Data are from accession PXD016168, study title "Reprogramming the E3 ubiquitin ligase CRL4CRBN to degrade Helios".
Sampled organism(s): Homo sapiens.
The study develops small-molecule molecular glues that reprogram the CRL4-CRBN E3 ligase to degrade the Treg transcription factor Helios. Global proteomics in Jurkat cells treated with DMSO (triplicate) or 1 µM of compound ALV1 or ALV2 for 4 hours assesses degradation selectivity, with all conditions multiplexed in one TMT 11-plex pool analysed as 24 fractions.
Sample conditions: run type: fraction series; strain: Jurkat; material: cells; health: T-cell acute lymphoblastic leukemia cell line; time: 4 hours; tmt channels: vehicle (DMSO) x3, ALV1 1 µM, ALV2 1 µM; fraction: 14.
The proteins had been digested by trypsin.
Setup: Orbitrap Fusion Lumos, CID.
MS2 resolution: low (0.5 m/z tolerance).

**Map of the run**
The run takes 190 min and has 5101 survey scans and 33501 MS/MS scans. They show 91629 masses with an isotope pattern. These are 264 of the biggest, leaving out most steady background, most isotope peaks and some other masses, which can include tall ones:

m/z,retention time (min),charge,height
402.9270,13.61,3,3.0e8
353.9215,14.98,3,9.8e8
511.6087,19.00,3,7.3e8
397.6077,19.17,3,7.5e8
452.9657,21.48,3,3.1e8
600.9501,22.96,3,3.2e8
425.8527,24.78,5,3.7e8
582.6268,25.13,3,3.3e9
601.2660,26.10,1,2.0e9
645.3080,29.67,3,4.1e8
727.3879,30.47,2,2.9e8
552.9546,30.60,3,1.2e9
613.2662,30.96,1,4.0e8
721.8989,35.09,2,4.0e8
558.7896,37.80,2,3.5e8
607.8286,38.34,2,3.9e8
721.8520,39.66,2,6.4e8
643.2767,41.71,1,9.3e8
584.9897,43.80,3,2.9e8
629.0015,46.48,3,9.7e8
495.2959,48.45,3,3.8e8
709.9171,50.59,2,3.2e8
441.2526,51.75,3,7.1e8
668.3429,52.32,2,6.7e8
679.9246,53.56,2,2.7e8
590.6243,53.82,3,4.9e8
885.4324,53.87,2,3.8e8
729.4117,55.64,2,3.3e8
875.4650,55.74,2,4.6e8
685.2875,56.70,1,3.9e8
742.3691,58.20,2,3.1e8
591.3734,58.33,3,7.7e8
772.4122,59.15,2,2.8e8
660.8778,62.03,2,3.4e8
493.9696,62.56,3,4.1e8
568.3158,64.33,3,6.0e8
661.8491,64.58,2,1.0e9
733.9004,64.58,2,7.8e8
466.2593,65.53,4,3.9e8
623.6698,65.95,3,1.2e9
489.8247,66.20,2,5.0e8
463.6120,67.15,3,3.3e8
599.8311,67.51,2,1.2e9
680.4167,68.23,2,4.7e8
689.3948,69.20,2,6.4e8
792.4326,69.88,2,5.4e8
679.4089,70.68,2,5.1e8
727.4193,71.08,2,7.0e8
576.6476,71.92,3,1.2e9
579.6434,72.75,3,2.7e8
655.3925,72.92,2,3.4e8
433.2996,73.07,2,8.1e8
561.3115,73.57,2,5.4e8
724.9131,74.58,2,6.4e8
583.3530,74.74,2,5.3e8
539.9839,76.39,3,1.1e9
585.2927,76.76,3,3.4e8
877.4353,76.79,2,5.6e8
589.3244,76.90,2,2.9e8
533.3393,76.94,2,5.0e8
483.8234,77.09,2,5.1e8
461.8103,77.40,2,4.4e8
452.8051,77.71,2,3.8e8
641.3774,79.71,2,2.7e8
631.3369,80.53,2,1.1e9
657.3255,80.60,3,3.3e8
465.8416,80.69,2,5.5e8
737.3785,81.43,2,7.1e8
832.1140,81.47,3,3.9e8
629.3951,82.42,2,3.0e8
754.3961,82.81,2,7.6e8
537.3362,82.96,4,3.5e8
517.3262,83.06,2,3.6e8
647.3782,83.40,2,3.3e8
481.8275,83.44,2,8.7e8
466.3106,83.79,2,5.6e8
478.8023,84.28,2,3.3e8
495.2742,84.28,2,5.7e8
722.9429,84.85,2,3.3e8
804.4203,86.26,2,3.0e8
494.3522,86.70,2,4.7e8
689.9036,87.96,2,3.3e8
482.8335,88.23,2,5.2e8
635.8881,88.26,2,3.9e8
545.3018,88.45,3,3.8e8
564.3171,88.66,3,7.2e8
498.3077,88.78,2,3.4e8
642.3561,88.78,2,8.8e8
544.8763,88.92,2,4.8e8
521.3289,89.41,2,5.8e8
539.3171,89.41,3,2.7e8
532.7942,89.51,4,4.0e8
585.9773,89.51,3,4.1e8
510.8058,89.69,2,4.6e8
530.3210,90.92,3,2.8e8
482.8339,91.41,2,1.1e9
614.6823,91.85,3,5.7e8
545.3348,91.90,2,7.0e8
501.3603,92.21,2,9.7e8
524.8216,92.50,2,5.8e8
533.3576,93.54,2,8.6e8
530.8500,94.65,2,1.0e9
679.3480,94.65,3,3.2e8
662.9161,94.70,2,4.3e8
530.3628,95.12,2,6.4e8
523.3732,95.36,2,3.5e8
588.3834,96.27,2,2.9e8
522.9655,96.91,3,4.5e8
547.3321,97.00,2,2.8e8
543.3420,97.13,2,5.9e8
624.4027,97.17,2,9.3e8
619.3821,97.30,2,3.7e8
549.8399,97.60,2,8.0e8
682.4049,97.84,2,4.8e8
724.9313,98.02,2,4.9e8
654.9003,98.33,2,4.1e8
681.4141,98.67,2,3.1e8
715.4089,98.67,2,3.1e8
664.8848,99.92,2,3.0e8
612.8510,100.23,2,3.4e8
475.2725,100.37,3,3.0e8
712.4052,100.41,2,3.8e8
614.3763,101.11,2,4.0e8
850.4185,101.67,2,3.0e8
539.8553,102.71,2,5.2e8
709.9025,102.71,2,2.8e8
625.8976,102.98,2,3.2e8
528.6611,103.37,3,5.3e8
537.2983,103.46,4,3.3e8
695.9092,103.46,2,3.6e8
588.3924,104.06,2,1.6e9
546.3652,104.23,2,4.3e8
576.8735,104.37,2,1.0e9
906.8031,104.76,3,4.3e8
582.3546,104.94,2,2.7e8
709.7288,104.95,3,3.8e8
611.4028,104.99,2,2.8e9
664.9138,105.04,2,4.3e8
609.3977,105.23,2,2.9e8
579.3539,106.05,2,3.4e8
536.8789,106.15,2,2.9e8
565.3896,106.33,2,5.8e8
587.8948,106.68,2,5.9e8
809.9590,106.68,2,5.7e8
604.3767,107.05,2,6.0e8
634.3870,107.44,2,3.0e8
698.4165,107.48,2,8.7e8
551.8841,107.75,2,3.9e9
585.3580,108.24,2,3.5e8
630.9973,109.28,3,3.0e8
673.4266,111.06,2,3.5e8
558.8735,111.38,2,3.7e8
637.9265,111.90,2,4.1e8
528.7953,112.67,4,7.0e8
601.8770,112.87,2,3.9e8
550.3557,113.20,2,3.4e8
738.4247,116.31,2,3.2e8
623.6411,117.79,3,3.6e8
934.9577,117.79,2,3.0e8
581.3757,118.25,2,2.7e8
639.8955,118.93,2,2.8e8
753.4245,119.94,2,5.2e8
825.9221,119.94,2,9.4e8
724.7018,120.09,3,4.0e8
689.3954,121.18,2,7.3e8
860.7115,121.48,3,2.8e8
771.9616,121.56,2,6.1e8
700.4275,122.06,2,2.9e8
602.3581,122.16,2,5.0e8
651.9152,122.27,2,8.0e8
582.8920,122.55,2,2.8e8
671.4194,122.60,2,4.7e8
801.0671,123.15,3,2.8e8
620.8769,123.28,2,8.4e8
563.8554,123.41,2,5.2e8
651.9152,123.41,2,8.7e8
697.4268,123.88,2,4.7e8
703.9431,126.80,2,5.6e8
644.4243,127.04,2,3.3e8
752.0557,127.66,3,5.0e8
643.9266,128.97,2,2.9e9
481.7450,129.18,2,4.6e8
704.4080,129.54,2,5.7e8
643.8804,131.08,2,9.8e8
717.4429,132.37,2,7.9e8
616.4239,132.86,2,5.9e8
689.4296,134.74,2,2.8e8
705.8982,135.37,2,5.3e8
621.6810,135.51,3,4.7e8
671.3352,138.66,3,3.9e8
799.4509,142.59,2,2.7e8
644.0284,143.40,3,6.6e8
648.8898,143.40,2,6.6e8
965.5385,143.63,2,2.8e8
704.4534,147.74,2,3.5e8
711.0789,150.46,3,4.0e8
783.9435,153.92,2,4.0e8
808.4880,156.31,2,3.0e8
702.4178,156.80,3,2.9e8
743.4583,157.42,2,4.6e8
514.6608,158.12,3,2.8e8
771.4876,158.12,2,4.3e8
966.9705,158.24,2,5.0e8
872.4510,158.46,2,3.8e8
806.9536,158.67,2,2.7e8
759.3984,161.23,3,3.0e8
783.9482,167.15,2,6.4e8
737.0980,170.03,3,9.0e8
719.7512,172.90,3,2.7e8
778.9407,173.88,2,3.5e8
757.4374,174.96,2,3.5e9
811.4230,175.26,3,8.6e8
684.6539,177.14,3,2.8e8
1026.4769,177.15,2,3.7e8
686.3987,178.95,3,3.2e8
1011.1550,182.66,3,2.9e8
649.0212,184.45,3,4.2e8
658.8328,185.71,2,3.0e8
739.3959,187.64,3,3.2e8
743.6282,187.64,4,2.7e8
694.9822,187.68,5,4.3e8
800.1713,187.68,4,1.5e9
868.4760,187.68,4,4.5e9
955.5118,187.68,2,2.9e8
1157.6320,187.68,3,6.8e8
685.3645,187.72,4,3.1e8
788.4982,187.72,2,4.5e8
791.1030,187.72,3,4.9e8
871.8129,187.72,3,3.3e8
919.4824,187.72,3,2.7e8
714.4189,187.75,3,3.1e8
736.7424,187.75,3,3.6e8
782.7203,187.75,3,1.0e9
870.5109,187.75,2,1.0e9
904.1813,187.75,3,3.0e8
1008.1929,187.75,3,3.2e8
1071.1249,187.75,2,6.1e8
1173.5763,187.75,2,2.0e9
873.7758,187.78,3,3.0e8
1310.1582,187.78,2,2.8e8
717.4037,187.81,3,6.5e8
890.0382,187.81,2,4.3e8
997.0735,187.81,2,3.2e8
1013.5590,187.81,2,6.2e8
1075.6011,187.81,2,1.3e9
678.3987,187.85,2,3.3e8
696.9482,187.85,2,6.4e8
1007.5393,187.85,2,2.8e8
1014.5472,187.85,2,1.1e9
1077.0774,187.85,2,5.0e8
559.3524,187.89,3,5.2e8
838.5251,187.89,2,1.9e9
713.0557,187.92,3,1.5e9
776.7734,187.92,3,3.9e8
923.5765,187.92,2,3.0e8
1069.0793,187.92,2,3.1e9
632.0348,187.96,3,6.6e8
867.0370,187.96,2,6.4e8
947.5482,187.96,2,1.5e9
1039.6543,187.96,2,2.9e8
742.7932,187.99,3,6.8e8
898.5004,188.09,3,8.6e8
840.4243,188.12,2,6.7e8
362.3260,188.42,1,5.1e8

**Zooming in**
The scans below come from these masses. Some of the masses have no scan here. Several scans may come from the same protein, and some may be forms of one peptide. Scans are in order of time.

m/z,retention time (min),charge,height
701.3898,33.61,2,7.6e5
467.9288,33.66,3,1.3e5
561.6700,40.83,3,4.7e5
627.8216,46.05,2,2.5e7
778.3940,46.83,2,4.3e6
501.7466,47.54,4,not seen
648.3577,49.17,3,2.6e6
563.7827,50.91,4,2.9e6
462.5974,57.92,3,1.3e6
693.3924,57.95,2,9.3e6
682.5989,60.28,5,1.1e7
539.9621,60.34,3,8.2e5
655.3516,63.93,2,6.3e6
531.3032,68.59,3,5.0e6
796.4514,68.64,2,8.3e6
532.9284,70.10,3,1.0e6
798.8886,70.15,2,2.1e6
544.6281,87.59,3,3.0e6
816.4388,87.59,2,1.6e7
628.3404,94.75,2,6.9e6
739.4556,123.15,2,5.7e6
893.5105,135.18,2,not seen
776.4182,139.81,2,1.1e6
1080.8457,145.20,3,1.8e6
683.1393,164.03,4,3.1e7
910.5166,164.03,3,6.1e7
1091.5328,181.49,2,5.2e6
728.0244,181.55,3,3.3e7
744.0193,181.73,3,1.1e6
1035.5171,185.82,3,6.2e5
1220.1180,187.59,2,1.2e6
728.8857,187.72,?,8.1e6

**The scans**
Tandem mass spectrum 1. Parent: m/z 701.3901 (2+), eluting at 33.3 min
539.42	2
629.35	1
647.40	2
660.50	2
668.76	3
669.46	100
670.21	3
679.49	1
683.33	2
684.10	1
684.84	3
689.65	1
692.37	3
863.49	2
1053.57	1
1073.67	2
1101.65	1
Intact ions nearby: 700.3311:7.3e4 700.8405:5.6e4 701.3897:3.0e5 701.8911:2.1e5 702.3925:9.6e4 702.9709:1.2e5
Likeliest peptide: (tmt)-AAATM(ox)ATPLPGR [very likely]
From: Lamin-B2 (LMNB2, Q03252)
Fragment annotation:
- y5, 539.42
- p-H2O²⁺, 692.37
- b7, 863.49
- b9, 1073.67

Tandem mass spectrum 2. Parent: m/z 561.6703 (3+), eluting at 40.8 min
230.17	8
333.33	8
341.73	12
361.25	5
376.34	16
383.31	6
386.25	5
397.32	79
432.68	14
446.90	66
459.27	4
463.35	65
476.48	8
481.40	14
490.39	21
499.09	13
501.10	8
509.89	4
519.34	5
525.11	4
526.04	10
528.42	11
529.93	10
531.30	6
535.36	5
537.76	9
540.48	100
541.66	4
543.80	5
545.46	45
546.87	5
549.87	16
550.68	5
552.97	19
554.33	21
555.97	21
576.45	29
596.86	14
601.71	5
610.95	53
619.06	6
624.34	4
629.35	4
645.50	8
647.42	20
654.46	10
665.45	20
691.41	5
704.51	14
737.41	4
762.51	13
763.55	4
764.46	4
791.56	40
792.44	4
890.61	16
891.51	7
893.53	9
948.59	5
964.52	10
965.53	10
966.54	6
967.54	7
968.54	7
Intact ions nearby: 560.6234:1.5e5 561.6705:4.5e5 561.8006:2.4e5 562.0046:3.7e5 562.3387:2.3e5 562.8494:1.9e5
Likeliest peptide: (tmt)-GLQHQVSQISK(tmt) [near certain]
From: Centrosomal protein of 128 kDa (CEP128, Q6ZU80)
Fragment annotation:
- b4²⁺, 333.33
- y1, 376.34
- b5²⁺, 397.32
- b6²⁺, 446.90
- y2, 463.35
- b7-H2O²⁺, 481.40
- b7²⁺, 490.39
- y7²⁺, 509.89
- b3, 528.42
- b8-H2O²⁺, 545.46
- b8²⁺, 554.33
- p-H2O³⁺, 555.97
- y3, 576.45
- b9²⁺, 610.95
- b10-H2O²⁺, 645.50
- b4-H2O, 647.42
- b10²⁺, 654.46
- b4, 665.45
- y4, 704.51
- y5, 791.56
- y5 13C, 792.44
- y6, 890.61
- y6 13C, 891.51

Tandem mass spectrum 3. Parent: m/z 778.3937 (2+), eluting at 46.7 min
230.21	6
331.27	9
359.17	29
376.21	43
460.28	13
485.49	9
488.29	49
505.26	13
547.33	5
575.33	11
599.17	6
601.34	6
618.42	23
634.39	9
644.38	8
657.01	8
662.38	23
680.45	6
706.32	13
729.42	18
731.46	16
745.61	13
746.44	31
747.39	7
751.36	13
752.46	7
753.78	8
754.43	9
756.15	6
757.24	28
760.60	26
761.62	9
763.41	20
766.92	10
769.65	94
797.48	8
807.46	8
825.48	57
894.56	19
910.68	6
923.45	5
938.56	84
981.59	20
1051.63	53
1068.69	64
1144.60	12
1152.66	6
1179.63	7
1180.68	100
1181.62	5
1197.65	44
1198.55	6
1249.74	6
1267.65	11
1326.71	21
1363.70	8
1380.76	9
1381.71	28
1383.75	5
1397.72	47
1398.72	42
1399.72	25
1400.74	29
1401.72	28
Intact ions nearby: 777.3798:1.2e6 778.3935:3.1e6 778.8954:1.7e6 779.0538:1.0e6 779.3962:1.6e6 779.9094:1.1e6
Likeliest peptide: (tmt)-EESSYILESNR [near certain]
From: Protein RUFY3 (RUFY3, Q7L099)
Fragment annotation:
- a1, 331.27
- b1 or y3-NH3, 359.17
- y3, 376.21
- a2, 460.28
- b2, 488.29
- y4, 505.26
- a3, 547.33
- b3, 575.33
- y5-NH3, 601.34
- y5, 618.42
- a4, 634.39
- b4-H2O, 644.38
- b4, 662.38
- y6, 731.46
- p-H2O²⁺, 769.65
- a5, 797.48
- b5-H2O, 807.46
- b5, 825.48
- y7, 894.56
- b6, 938.56
- y8, 981.59
- b7, 1051.63
- y9, 1068.69
- a8, 1152.66
- y10-H2O, 1179.63
- b8, 1180.68
- b8 13C, 1181.62
- y10, 1197.65
- y10 13C, 1198.55
- b9-H2O, 1249.74
- b9, 1267.65
- b10-H2O, 1363.70
- b10, 1381.71

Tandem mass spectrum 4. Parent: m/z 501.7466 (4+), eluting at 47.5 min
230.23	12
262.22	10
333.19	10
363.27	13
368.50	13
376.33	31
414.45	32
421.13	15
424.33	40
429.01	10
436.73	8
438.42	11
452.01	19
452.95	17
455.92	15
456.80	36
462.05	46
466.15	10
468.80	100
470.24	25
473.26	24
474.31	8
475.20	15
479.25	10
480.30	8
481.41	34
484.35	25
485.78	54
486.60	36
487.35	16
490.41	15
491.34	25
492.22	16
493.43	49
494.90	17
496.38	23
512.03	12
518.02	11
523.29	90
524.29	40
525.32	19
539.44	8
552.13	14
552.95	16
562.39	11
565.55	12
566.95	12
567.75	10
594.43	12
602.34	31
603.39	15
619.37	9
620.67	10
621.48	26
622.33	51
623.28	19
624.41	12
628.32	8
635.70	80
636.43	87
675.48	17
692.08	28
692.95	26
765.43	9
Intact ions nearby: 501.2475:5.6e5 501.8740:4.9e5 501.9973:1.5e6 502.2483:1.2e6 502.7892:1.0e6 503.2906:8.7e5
Likeliest peptide: (tmt)-QDEYHMVHLVC(cam)TSR [near certain]
From: Homocysteine-responsive endoplasmic reticulum-resident ubiquitin-like domain member 2 protein (HERPUD2, Q9BSE4)
Fragment annotation:
- y2, 262.22
- y3, 363.27
- y9³⁺ or y6²⁺, 368.50
- y7²⁺, 436.73
- b5²⁺, 452.01
- b2, 473.26
- b2 13C, 474.31
- y4, 523.29
- y4 13C, 524.29
- y9²⁺, 552.13
- b7²⁺, 566.95
- b3, 602.34
- b3 13C, 603.39
- y10²⁺, 620.67
- y5, 622.33
- y5 13C, 623.28
- b8²⁺, 635.70
- b9²⁺, 692.08
- b4, 765.43

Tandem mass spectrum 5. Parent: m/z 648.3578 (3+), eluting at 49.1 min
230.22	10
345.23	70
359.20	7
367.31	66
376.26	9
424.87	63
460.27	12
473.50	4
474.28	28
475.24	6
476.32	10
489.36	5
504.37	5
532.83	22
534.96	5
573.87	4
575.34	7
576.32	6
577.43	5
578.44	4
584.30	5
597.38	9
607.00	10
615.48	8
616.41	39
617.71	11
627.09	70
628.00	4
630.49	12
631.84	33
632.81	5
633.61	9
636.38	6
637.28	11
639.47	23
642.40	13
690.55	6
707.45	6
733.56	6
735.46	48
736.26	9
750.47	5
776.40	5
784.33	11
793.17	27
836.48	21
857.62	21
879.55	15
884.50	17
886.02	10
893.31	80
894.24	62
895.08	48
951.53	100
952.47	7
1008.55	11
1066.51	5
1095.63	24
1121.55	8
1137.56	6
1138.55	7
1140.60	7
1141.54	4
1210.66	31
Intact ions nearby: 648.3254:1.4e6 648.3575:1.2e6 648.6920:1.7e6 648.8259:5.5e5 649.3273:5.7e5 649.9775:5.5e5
Likeliest peptide: (tmt)-EDYIETDDK(tmt)K(tmt) [near certain]
From: Serine/threonine-protein kinase LMTK2 (LMTK2, Q8IWU2)
Fragment annotation:
- y2²⁺, 367.31
- y1, 376.26
- y3²⁺, 424.87
- b2, 474.28
- b2 13C, 475.24
- y5²⁺, 532.83
- b3, 637.28
- y2, 733.56
- y8²⁺, 735.46
- b4, 750.47
- y9²⁺, 793.17
- b5, 879.55
- b7, 1095.63
- b8, 1210.66

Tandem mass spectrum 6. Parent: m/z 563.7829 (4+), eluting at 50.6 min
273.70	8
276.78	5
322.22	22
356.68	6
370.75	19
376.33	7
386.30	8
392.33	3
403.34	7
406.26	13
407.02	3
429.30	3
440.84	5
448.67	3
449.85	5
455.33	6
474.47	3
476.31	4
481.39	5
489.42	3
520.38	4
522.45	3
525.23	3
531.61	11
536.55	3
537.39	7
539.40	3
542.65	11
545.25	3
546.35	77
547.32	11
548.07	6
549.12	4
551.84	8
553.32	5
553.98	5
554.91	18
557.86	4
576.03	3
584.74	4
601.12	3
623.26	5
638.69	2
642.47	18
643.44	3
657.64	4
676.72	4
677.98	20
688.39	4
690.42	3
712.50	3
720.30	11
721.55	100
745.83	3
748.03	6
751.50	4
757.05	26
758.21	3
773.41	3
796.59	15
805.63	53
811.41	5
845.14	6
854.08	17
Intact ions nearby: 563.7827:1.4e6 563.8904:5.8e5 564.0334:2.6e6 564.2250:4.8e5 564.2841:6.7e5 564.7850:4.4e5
Likeliest peptide: (tmt)-GVC(cam)PPASADETFTHHLQR [near certain]
From: Programmed cell death protein 7 (PDCD7, Q8N8D1)
Fragment annotation:
- b3²⁺, 273.70
- b4²⁺, 322.22
- b5²⁺, 370.75
- b2, 386.30
- b6²⁺, 406.26
- b9²⁺, 542.65
- b3, 546.35
- b3 13C, 547.32
- y4, 553.32
- y10²⁺, 642.47
- y11²⁺, 677.98
- y5, 690.42
- y12²⁺, 721.55
- y13²⁺, 757.05
- y14-H2O²⁺, 796.59
- y14²⁺, 805.63
- b6, 811.41
- y15²⁺, 854.08

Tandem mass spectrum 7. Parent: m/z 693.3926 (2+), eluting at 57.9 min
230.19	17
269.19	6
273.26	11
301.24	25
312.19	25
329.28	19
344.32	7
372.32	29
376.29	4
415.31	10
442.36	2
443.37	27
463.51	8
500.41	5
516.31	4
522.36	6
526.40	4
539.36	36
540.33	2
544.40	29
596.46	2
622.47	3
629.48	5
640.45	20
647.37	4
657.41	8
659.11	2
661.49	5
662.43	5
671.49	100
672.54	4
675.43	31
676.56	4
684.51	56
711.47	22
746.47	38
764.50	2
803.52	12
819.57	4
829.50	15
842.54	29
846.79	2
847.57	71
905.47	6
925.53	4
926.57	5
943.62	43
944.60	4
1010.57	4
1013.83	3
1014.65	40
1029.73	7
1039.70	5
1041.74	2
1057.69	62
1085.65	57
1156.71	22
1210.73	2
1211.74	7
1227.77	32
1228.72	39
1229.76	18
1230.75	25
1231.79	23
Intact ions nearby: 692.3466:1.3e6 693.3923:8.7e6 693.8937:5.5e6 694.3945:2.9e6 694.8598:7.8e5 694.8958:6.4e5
Relative to scan 1, the neutral mass is about 15.99 Da lighter. Recurring here: scan 1's y5. Shifted by that mass: that scan's b7 to 847.57, b9 to 1057.69.
Likeliest peptide: (tmt)-AAATMATPLPGR [near certain]
From: Lamin-B2 (LMNB2, Q03252)
Fragment annotation:
- a1, 273.26
- b1, 301.24
- y3-NH3, 312.19
- y3, 329.28
- a2, 344.32
- b2, 372.32
- a3, 415.31
- y4, 442.36
- b3, 443.37
- y9-H2O²⁺, 463.51
- a4, 516.31
- y5-NH3, 522.36
- b4-H2O, 526.40
- y5, 539.36
- y5 13C, 540.33
- b4, 544.40
- y6-H2O, 622.47
- y6, 640.45
- a5, 647.37
- b5-H2O, 657.41
- b5, 675.43
- b5 13C, 676.56
- p-H2O²⁺, 684.51
- y7, 711.47
- b6, 746.47
- a7, 819.57
- b7-H2O, 829.50
- y8, 842.54
- b7, 847.57
- y9-H2O, 925.53
- y9, 943.62
- b8, 944.60
- y10, 1014.65
- a9, 1029.73
- b9-H2O, 1039.70
- b9, 1057.69
- y11, 1085.65
- b11, 1211.74

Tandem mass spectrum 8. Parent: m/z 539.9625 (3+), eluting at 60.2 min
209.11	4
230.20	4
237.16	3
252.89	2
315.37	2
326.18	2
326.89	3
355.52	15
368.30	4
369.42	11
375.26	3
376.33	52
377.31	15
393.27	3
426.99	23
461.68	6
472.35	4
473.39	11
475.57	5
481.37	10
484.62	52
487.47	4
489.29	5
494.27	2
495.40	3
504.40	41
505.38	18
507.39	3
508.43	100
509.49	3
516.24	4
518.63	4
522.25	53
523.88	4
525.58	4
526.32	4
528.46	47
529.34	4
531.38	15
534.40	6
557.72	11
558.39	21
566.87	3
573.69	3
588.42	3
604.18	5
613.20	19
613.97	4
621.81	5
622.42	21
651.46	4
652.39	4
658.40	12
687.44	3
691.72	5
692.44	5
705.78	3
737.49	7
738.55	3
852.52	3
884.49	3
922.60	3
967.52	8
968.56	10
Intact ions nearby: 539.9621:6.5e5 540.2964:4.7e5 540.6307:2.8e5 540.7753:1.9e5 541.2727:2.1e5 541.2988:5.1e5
Likeliest peptide: unassigned

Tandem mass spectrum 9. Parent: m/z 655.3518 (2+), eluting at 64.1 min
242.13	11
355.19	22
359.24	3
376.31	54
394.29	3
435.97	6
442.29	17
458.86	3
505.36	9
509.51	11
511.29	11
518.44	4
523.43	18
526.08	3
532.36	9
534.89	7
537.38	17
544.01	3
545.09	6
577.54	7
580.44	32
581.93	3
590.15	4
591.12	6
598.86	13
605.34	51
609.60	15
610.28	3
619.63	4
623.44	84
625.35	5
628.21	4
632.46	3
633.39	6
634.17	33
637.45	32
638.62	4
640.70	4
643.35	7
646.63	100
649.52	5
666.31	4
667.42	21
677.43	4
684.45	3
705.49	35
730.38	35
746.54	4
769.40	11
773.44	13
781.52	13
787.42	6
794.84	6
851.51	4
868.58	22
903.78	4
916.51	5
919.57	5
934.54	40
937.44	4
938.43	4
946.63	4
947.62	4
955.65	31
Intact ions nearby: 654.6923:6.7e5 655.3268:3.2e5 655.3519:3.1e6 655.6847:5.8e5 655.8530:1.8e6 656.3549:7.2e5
Likeliest peptide: (ac)-AQISSNSGFK(tmt) [near certain]
From: Phosphatidylinositol 4-phosphate 3-kinase C2 domain-containing subunit alpha (PIK3C2A, O00443)
Fragment annotation:
- b2, 242.13
- b3, 355.19
- y1-NH3, 359.24
- y1, 376.31
- b4, 442.29
- y2-H2O, 505.36
- b5-H2O, 511.29
- y2, 523.43
- y8²⁺, 534.89
- y3, 580.44
- y9²⁺, 598.86
- b6-H2O, 625.35
- b6, 643.35
- p-H2O²⁺, 646.63
- y4-H2O, 649.52
- y4, 667.42
- b7, 730.38
- b8-H2O, 769.40
- y5, 781.52
- b8, 787.42
- y6-NH3, 851.51
- y6, 868.58
- b9-H2O, 916.51
- b9, 934.54
- y7, 955.65

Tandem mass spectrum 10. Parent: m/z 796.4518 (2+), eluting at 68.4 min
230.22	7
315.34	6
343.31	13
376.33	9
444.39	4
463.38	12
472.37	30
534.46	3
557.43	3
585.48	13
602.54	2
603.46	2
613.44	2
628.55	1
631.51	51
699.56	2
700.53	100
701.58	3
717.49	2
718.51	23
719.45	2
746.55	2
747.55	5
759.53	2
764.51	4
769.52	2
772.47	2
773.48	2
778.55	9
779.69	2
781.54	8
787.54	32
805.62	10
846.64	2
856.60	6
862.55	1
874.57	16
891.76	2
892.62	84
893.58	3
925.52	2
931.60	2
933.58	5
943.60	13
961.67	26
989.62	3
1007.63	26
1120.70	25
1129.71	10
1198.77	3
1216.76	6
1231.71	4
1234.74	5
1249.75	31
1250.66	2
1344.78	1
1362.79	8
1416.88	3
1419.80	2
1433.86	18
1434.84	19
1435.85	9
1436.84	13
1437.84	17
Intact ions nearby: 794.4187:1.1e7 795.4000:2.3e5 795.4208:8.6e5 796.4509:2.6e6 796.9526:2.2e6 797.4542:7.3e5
Likeliest peptide: (tmt)-IELDSSSPASK(tmt) [near certain]
From: Cyclin-dependent kinase 2-interacting protein (CINP, Q9BW66)
Fragment annotation:
- a1, 315.34
- b1, 343.31
- y1, 376.33
- a2, 444.39
- y2, 463.38
- b2, 472.37
- y3, 534.46
- a3, 557.43
- b3, 585.48
- y4-H2O, 613.44
- y4, 631.51
- b4, 700.53
- y5, 718.51
- y5 13C, 719.45
- b5-H2O, 769.52
- y6, 805.62
- a6, 846.64
- b6-H2O, 856.60
- b6, 874.57
- y7, 892.62
- y7 13C, 893.58
- a7, 933.58
- b7-H2O, 943.60
- b7, 961.67
- y8-H2O, 989.62
- y8, 1007.63
- y9, 1120.70
- b9, 1129.71
- b10-H2O, 1198.77
- b10, 1216.76
- y10-H2O, 1231.71
- y10, 1249.75
- y10 13C, 1250.66

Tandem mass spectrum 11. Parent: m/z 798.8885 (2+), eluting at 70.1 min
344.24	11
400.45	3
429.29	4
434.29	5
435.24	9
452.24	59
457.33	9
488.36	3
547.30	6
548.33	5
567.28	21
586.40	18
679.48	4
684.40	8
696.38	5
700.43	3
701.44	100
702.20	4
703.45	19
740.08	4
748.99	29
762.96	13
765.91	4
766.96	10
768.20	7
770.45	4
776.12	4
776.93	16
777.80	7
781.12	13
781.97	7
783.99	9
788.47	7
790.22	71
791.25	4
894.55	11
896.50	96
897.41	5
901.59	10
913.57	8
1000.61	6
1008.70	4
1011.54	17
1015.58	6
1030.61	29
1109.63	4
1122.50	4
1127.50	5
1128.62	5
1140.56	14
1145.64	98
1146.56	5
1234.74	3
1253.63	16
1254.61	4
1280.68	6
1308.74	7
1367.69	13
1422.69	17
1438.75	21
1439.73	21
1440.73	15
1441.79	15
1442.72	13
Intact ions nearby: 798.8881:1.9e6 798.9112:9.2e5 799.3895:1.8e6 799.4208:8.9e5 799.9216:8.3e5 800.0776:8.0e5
Likeliest peptide: (tmt)-NLEDSLEDYNR [near certain]
From: Centrosomal protein of 290 kDa (CEP290, O15078)
Fragment annotation:
- b1, 344.24
- a2, 429.29
- y3-H2O, 434.29
- y3-NH3, 435.24
- y3, 452.24
- b2, 457.33
- y4, 567.28
- b3, 586.40
- b4-NH3, 684.40
- y5, 696.38
- b4, 701.44
- b5-H2O, 770.45
- b5, 788.47
- p-H2O²⁺, 790.22
- y7, 896.50
- y7 13C, 897.41
- b6, 901.59
- y8, 1011.54
- b7, 1030.61
- y9-H2O, 1122.50
- b8-NH3, 1128.62
- y9, 1140.56
- b8, 1145.64
- b8 13C, 1146.56
- y10, 1253.63
- y10 13C, 1254.61
- a9, 1280.68
- b9, 1308.74
- b10, 1422.69

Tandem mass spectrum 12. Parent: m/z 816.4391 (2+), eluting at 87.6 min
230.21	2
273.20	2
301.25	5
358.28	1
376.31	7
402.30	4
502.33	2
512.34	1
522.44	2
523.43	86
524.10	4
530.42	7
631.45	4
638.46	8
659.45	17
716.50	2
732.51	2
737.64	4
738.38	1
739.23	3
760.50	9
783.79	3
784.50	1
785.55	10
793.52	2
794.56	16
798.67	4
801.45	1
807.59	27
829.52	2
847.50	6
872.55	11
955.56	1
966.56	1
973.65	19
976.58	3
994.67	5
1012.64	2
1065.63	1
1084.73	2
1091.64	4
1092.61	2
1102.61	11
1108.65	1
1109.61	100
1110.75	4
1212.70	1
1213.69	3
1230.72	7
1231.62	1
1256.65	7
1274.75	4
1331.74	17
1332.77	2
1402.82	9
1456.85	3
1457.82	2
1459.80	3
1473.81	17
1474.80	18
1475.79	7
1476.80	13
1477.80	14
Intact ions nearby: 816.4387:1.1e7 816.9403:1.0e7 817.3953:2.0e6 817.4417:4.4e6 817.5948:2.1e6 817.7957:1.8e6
Likeliest peptide: (tmt)-ATQETSFDFK(tmt) [near certain]
From: Nucleolus and neural progenitor protein (NEPRO, Q6NW34)
Fragment annotation:
- a1, 273.20
- b1, 301.25
- y1, 376.31
- b2, 402.30
- a3, 502.33
- b3-H2O, 512.34
- y2, 523.43
- b3, 530.42
- a4, 631.45
- y3, 638.46
- b4, 659.45
- b5, 760.50
- y4, 785.55
- p-H2O²⁺, 807.59
- b6-H2O, 829.52
- b6, 847.50
- y5, 872.55
- y6-H2O, 955.56
- y6, 973.65
- b7-H2O, 976.58
- b7, 994.67
- y7-H2O, 1084.73
- b8-H2O, 1091.64
- y7, 1102.61
- b8, 1109.61
- b8 13C, 1110.75
- y8-H2O, 1212.70
- y8-NH3, 1213.69
- y8, 1230.72
- y8 13C, 1231.62
- b9, 1256.65
- y9, 1331.74
- y9 13C, 1332.77

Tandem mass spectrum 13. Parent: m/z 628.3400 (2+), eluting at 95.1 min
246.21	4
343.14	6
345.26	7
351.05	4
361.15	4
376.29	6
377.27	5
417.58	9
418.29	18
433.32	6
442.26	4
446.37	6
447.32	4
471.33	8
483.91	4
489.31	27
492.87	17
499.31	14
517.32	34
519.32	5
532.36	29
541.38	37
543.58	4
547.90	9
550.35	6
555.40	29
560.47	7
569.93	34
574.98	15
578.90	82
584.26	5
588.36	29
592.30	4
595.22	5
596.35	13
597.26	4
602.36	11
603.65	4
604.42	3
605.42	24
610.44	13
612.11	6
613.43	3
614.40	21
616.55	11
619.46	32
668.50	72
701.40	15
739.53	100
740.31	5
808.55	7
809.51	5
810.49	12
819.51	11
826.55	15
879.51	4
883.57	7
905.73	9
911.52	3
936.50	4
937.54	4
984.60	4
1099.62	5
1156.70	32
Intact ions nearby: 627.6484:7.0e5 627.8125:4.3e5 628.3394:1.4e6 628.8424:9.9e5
Likeliest peptide: not identified

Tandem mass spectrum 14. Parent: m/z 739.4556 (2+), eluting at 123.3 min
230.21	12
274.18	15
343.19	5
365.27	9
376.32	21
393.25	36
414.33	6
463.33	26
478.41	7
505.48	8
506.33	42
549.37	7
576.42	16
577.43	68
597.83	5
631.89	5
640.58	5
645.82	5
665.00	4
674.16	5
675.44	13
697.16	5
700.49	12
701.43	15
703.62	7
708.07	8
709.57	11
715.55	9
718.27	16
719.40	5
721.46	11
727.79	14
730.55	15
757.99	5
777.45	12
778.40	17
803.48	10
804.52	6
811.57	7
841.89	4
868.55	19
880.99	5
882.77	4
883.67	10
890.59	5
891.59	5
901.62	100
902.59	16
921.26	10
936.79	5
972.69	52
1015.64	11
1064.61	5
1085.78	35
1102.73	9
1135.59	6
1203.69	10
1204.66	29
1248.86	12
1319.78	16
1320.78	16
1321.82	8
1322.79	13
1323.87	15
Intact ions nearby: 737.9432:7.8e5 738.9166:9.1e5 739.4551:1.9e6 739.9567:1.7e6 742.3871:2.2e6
Likeliest peptide: (tmt)-YIAPEVLSK(tmt) [near certain]
From: Serine/threonine-protein kinase PLK1 (PLK1, P53350)
Fragment annotation:
- a1, 365.27
- y1, 376.32
- b1, 393.25
- y2, 463.33
- a2, 478.41
- b2, 506.33
- a3, 549.37
- y3, 576.42
- b3, 577.43
- y4, 675.44
- p-H2O²⁺, 730.55
- b5, 803.48
- y6-H2O, 883.67
- y6, 901.62
- b6, 902.59
- y7, 972.69
- b7, 1015.64
- y8, 1085.78
- b8, 1102.73

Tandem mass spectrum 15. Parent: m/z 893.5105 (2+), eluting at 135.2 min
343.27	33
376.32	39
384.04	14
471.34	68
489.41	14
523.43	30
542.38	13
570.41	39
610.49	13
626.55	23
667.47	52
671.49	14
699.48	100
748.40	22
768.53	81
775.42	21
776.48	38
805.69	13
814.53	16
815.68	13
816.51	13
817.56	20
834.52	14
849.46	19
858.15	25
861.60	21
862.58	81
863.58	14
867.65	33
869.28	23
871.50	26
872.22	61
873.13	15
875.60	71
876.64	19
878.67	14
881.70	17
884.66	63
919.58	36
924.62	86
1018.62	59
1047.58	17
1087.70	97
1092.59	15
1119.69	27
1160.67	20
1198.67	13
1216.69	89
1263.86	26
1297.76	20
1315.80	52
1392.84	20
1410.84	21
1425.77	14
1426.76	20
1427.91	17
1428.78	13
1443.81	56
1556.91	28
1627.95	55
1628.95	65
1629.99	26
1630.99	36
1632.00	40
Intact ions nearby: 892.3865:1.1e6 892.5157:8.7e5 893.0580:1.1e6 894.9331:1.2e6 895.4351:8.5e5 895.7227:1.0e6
Likeliest peptide: (tmt)-IQVEYGVTGSFK(tmt) [near certain]
From: Phosphatidylinositol 4-phosphate 3-kinase C2 domain-containing subunit alpha (PIK3C2A, O00443)
Fragment annotation:
- b1, 343.27
- y1, 376.32
- b2, 471.34
- y2, 523.43
- a3, 542.38
- b3, 570.41
- y3, 610.49
- y4, 667.47
- a4, 671.49
- b4, 699.48
- y5, 768.53
- a5, 834.52
- b5, 862.58
- b5 13C, 863.58
- y6, 867.65
- p-H2O²⁺, 884.66
- b6, 919.58
- y7, 924.62
- b7, 1018.62
- y8, 1087.70
- b8, 1119.69
- y9-H2O, 1198.67
- y9, 1216.69
- b10, 1263.86
- y10-H2O, 1297.76
- y10, 1315.80
- b11-H2O, 1392.84
- b11, 1410.84
- y11-H2O, 1425.77
- y11-NH3, 1426.76
- y11-NH3 13C, 1427.91
- y11, 1443.81

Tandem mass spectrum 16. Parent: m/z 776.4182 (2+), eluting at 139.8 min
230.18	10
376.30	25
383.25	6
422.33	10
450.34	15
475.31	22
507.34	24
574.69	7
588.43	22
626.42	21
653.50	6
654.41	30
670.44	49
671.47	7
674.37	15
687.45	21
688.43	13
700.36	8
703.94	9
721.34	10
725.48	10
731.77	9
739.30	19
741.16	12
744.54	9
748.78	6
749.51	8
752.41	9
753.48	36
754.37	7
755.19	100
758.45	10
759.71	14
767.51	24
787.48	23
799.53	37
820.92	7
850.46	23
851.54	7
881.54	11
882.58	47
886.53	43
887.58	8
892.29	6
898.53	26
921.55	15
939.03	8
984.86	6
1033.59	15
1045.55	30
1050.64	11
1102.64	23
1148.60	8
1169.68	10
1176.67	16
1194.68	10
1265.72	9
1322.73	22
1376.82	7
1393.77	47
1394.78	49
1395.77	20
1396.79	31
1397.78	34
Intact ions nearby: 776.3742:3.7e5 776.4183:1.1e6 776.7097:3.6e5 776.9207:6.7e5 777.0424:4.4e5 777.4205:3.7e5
Likeliest peptide: (tmt)-GYGFVEYMK(tmt) [near certain]
From: Ribonucleoprotein PTB-binding 2 (RAVER2, Q9HCJ3)
Fragment annotation:
- y1, 376.30
- a2, 422.33
- b2, 450.34
- b3 or y2, 507.34
- a4, 626.42
- y3-NH3, 653.50
- b4, 654.41
- y3, 670.44
- y3 13C, 671.47
- a5, 725.48
- b5, 753.48
- b5 13C, 754.37
- p-H2O²⁺, 767.51
- y4, 799.53
- y5-NH3, 881.54
- b6, 882.58
- y5, 898.53
- y6 or b7, 1045.55
- y7, 1102.64
- a8, 1148.60
- b8, 1176.67
- y8, 1265.72

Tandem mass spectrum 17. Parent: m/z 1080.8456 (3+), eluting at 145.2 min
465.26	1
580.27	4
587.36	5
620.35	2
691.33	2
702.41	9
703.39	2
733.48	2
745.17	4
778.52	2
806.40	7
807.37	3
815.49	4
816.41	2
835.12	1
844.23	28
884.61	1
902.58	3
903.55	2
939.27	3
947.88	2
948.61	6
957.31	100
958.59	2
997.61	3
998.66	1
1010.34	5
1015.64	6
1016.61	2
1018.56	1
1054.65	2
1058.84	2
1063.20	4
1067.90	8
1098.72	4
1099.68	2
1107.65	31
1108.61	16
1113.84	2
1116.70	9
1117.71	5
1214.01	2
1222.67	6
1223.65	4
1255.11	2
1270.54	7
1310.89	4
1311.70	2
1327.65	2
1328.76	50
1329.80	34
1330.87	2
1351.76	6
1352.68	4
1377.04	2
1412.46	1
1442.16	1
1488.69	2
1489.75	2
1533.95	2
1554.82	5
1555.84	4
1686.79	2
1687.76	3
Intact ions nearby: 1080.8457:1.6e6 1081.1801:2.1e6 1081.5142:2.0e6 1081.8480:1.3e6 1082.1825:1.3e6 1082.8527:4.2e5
Likeliest peptide: (tmt)-ELDDISLTPDPEPTHEDPNYLMANER [near certain]
From: Protein RUFY3 (RUFY3, Q7L099)
Fragment annotation:
- b3, 587.36
- y5, 620.35
- b4, 702.41
- b4 13C, 703.39
- y6, 733.48
- b5, 815.49
- b5 13C, 816.41
- y14²⁺, 844.23
- b6, 902.58
- b6 13C, 903.55
- y16²⁺, 957.31
- b7-H2O, 997.61
- b7-H2O 13C, 998.66
- b7, 1015.64
- b7 13C, 1016.61
- y18²⁺, 1063.20
- b8-H2O, 1098.72
- b8-H2O 13C, 1099.68
- y9, 1107.65
- y9 13C, 1108.61
- y19²⁺, 1113.84
- b8, 1116.70
- b8 13C, 1117.71
- y10, 1222.67
- y10 13C, 1223.65
- b10, 1328.76
- b10 13C, 1329.80
- y11, 1351.76
- y11 13C, 1352.68
- y12, 1488.69
- y12 13C, 1489.75
- b25²⁺, 1533.95
- b12, 1554.82
- b12 13C, 1555.84
- y14, 1686.79
- y14 13C, 1687.76

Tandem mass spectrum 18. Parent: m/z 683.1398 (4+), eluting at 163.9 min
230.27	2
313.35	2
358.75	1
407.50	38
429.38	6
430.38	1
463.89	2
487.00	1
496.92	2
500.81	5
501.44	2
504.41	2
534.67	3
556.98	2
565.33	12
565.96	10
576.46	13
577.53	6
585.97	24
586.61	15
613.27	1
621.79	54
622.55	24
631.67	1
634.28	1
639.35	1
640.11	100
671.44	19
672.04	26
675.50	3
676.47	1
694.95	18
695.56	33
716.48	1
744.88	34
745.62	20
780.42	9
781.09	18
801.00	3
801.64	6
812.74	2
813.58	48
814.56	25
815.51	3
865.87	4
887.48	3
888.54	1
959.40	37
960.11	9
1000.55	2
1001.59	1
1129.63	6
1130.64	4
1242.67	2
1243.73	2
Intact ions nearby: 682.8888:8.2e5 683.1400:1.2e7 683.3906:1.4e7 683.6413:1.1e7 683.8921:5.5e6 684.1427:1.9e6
Likeliest peptide: (tmt)-DLEGENIEIVFAK(tmt)PPDQK(tmt) [near certain]
From: Heterogeneous nuclear ribonucleoprotein Q (SYNCRIP, O60506)
Fragment annotation:
- y5²⁺, 407.50
- y9³⁺, 496.92
- b7²⁺, 500.81
- y2, 504.41
- y10³⁺, 534.67
- b8²⁺, 565.33
- y6²⁺, 585.97
- b9²⁺, 621.79
- b10²⁺, 671.44
- y8²⁺, 694.95
- b11²⁺ or y9²⁺, 744.88
- b12²⁺, 780.42
- y10²⁺, 801.00
- y5, 813.58
- y5 13C, 814.56
- y11²⁺, 865.87
- b6, 887.48
- b6 13C, 888.54
- b13²⁺, 959.40
- b7, 1000.55
- b7 13C, 1001.59
- b8, 1129.63
- b8 13C, 1130.64
- b9, 1242.67
- b9 13C, 1243.73

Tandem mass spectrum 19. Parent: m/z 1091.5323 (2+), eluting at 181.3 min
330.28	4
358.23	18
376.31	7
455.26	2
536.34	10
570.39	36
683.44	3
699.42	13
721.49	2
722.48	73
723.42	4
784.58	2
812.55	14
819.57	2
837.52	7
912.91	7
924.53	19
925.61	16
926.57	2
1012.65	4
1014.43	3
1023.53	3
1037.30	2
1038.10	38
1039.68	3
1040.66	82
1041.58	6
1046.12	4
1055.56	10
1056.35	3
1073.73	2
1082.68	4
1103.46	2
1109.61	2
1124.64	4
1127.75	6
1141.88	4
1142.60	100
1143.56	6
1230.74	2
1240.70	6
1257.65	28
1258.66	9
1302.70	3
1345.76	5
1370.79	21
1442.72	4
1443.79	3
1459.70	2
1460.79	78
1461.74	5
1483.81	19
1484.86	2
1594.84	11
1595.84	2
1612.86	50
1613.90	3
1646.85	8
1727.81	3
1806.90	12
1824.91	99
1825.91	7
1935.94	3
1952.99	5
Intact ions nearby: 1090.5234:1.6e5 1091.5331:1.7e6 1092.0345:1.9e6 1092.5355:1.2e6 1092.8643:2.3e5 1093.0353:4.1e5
Likeliest peptide: (tmt)-QPDELLDSMSDWC(cam)K(tmt) [near certain]
From: Oligoribonuclease, mitochondrial (REXO2, Q9Y3B8)
Fragment annotation:
- a1, 330.28
- b1, 358.23
- y1, 376.31
- b2, 455.26
- y2, 536.34
- b3, 570.39
- b4, 699.42
- y3, 722.48
- y3 13C, 723.42
- a5, 784.58
- b5, 812.55
- y4-H2O, 819.57
- y4, 837.52
- y13²⁺, 912.91
- y5, 924.53
- b6, 925.61
- b6 13C, 926.57
- a7, 1012.65
- b7-NH3, 1023.53
- b7, 1040.66
- b7 13C, 1041.58
- y6, 1055.56
- p-H2O²⁺, 1082.68
- b8-H2O, 1109.61
- y7-H2O, 1124.64
- b8, 1127.75
- y7, 1142.60
- y7 13C, 1143.56
- a9, 1230.74
- y8, 1257.65
- b10, 1345.76
- y9, 1370.79
- b11-H2O, 1442.72
- b11, 1460.79
- b11 13C, 1461.74
- y10, 1483.81
- y10 13C, 1484.86
- y11-H2O, 1594.84
- y11, 1612.86
- y11 13C, 1613.90
- b12, 1646.85
- y12, 1727.81
- b13, 1806.90
- y13, 1824.91
- y13 13C, 1825.91

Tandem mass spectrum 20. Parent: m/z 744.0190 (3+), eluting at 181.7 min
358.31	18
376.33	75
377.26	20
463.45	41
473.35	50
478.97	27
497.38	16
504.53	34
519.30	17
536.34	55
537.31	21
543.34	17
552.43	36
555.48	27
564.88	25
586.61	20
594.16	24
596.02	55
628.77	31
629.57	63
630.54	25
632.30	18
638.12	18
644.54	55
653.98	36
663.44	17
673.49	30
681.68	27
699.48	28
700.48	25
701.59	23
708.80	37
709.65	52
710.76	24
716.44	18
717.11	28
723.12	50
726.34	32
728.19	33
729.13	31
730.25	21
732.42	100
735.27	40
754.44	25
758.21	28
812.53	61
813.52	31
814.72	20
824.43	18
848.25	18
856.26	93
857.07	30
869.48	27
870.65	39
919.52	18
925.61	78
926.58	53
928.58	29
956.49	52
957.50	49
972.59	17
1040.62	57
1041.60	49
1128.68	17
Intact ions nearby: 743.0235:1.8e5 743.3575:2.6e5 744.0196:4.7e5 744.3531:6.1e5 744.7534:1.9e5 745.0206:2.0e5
Relative to scan 19, this peptide measures about 47.99 Da heavier. Recurring here: scan 19's b1, b4, b5, b6, b7, y1 and y2.
Likeliest peptide: (tmt)-QPDELLDSM(ox)SDW(diox)C(cam)K(tmt) [very likely]
From: Oligoribonuclease, mitochondrial (REXO2, Q9Y3B8)
Fragment annotation:
- b1, 358.31
- y1, 376.33
- y1 13C, 377.26
- y5²⁺, 478.97
- y2-NH3, 519.30
- y2, 536.34
- y2 13C, 537.31
- y6²⁺ or b3-H2O, 552.43
- b8-H2O²⁺, 555.48
- y7²⁺, 596.02
- b9²⁺, 638.12
- b10²⁺, 681.68
- b4, 699.48
- y3, 754.44
- b5, 812.53
- b5 13C, 813.52
- b12²⁺, 848.25
- y4, 869.48
- b6, 925.61
- b6 13C, 926.58
- y5, 956.49
- b7, 1040.62

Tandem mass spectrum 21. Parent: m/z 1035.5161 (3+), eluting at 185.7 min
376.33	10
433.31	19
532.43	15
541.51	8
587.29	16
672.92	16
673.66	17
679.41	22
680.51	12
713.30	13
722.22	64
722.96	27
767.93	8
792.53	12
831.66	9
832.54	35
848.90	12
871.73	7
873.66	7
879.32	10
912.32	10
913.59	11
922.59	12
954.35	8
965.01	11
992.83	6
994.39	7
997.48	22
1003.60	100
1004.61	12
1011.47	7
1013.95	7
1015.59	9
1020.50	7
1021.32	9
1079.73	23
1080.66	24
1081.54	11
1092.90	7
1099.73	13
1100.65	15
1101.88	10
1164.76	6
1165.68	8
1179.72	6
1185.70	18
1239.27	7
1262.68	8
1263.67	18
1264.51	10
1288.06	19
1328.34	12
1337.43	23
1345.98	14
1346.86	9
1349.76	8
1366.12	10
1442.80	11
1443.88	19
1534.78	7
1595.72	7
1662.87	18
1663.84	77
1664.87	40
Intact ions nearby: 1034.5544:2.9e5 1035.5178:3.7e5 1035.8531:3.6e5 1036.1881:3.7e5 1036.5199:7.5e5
Likeliest peptide: (tmt)-YGGPPPDSVYSGQQPS(ph)VGTEIFVGK(tmt) [very likely]
From: Heterogeneous nuclear ribonucleoprotein Q (SYNCRIP, O60506)
Fragment annotation:
- y1, 376.33
- y2, 433.31
- y3, 532.43
- y4, 679.41
- y4 13C, 680.51
- y11²⁺, 722.22
- b13²⁺, 767.93
- y5, 792.53
- b15-H2O²⁺, 871.73
- b7, 913.59
- b17²⁺, 1013.95
- y8, 1079.73
- b19²⁺, 1092.90
- b9, 1099.73
- b21-H3PO4²⁺, 1164.76
- b10, 1262.68
- b23-H3PO4²⁺, 1288.06
- y23²⁺, 1328.34
- y10, 1345.98
- y10 13C, 1346.86
- b11, 1349.76
- y11, 1442.80
- b13, 1534.78
- b14, 1662.87

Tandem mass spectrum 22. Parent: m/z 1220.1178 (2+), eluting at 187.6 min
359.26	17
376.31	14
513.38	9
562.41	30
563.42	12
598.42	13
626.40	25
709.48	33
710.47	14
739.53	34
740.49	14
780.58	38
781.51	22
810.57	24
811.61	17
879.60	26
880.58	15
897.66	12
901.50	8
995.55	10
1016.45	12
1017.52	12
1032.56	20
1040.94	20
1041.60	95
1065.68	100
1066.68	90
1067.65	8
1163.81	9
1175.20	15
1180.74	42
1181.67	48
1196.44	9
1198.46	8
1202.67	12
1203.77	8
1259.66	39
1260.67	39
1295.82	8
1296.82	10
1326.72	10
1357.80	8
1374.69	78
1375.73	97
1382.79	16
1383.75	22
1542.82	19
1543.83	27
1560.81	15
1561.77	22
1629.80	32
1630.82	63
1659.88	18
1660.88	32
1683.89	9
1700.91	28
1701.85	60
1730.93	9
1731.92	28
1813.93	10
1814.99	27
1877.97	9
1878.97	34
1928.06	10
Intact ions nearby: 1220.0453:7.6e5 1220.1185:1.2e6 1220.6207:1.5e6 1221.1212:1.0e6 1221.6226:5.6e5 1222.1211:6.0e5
Likeliest peptide: (tmt)-EPGLLASC(cam)SDDGEVAFWK(tmt) [near certain]
From: Probable cytosolic iron-sulfur protein assembly protein CIAO1 (CIAO1, O76071)
Fragment annotation:
- b1, 359.26
- y1, 376.31
- b3, 513.38
- y2, 562.41
- y2 13C, 563.42
- a4, 598.42
- b4, 626.40
- y3, 709.48
- y3 13C, 710.47
- b5, 739.53
- b5 13C, 740.49
- y4, 780.58
- y4 13C, 781.51
- b6, 810.57
- y5 or b7-H2O, 879.60
- b7, 897.66
- y7, 1065.68
- y8, 1180.74
- b10, 1259.66
- b10 13C, 1260.67
- y9, 1295.82
- b11-NH3, 1357.80
- b11, 1374.69
- y10, 1382.79
- y11, 1542.82
- b13, 1560.81
- y12, 1629.80
- b14, 1659.88
- y13-NH3, 1683.89
- y13, 1700.91
- b15, 1730.93
- y14, 1813.93
- b16, 1877.97

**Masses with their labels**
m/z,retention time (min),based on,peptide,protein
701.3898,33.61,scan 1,(tmt)-AAATM(ox)ATPLPGR,LMNB2
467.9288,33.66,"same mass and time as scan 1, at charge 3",(tmt)-AAATM(ox)ATPLPGR,LMNB2
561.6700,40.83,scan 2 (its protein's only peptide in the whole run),(tmt)-GLQHQVSQISK(tmt),CEP128 (rests on one peptide)
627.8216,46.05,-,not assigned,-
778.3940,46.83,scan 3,(tmt)-EESSYILESNR,RUFY3
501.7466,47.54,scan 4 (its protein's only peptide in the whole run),(tmt)-QDEYHMVHLVC(cam)TSR,HERPUD2 (rests on one peptide)
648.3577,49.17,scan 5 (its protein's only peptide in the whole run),(tmt)-EDYIETDDK(tmt)K(tmt),LMTK2 (rests on one peptide)
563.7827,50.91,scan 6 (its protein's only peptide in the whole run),(tmt)-GVC(cam)PPASADETFTHHLQR,PDCD7 (rests on one peptide)
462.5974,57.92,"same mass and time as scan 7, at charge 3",(tmt)-AAATMATPLPGR,LMNB2
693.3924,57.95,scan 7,(tmt)-AAATMATPLPGR,LMNB2
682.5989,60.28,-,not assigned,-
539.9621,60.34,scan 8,not assigned,-
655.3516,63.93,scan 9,(ac)-AQISSNSGFK(tmt),PIK3C2A
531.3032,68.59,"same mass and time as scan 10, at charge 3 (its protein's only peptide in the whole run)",(tmt)-IELDSSSPASK(tmt),CINP (rests on one peptide)
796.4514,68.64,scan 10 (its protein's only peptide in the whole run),(tmt)-IELDSSSPASK(tmt),CINP (rests on one peptide)
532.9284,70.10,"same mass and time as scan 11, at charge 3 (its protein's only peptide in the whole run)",(tmt)-NLEDSLEDYNR,CEP290 (rests on one peptide)
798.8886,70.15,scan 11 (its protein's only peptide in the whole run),(tmt)-NLEDSLEDYNR,CEP290 (rests on one peptide)
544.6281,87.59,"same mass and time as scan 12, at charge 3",(tmt)-ATQETSFDFK(tmt),NEPRO
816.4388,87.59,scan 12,(tmt)-ATQETSFDFK(tmt),NEPRO
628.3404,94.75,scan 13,not assigned,-
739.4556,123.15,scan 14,(tmt)-YIAPEVLSK(tmt),PLK1
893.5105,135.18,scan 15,(tmt)-IQVEYGVTGSFK(tmt),PIK3C2A
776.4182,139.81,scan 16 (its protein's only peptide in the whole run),(tmt)-GYGFVEYMK(tmt),RAVER2 (rests on one peptide)
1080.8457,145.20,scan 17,(tmt)-ELDDISLTPDPEPTHEDPNYLMANER,RUFY3
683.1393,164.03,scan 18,(tmt)-DLEGENIEIVFAK(tmt)PPDQK(tmt),SYNCRIP
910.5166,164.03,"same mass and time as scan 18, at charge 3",(tmt)-DLEGENIEIVFAK(tmt)PPDQK(tmt),SYNCRIP
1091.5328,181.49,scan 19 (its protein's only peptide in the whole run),(tmt)-QPDELLDSMSDWC(cam)K(tmt),REXO2 (rests on one peptide)
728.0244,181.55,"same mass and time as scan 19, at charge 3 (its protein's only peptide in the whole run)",(tmt)-QPDELLDSMSDWC(cam)K(tmt),REXO2 (rests on one peptide)
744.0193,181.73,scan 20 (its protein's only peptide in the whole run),(tmt)-QPDELLDSM(ox)SDW(diox)C(cam)K(tmt),REXO2 (rests on one peptide)
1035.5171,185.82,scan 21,(tmt)-YGGPPPDSVYSGQQPS(ph)VGTEIFVGK(tmt),SYNCRIP
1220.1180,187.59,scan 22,(tmt)-EPGLLASC(cam)SDDGEVAFWK(tmt),CIAO1
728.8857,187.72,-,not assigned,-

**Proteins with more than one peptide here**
- Scans 3 and 17: 2 peptides of Protein RUFY3 (RUFY3, Q7L099). These scans cover residues 44-69 and 318-328 of its 469 residues.
- Scans 9 and 15: 2 peptides of Phosphatidylinositol 4-phosphate 3-kinase C2 domain-containing subunit alpha (PIK3C2A, O00443). These scans cover residues 2-11 and 1196-1207 of its 1686 residues.
- Scans 18 and 21: 2 peptides of Heterogeneous nuclear ribonucleoprotein Q (SYNCRIP, O60506). These scans cover residues 144-168 and 395-412 of its 623 residues.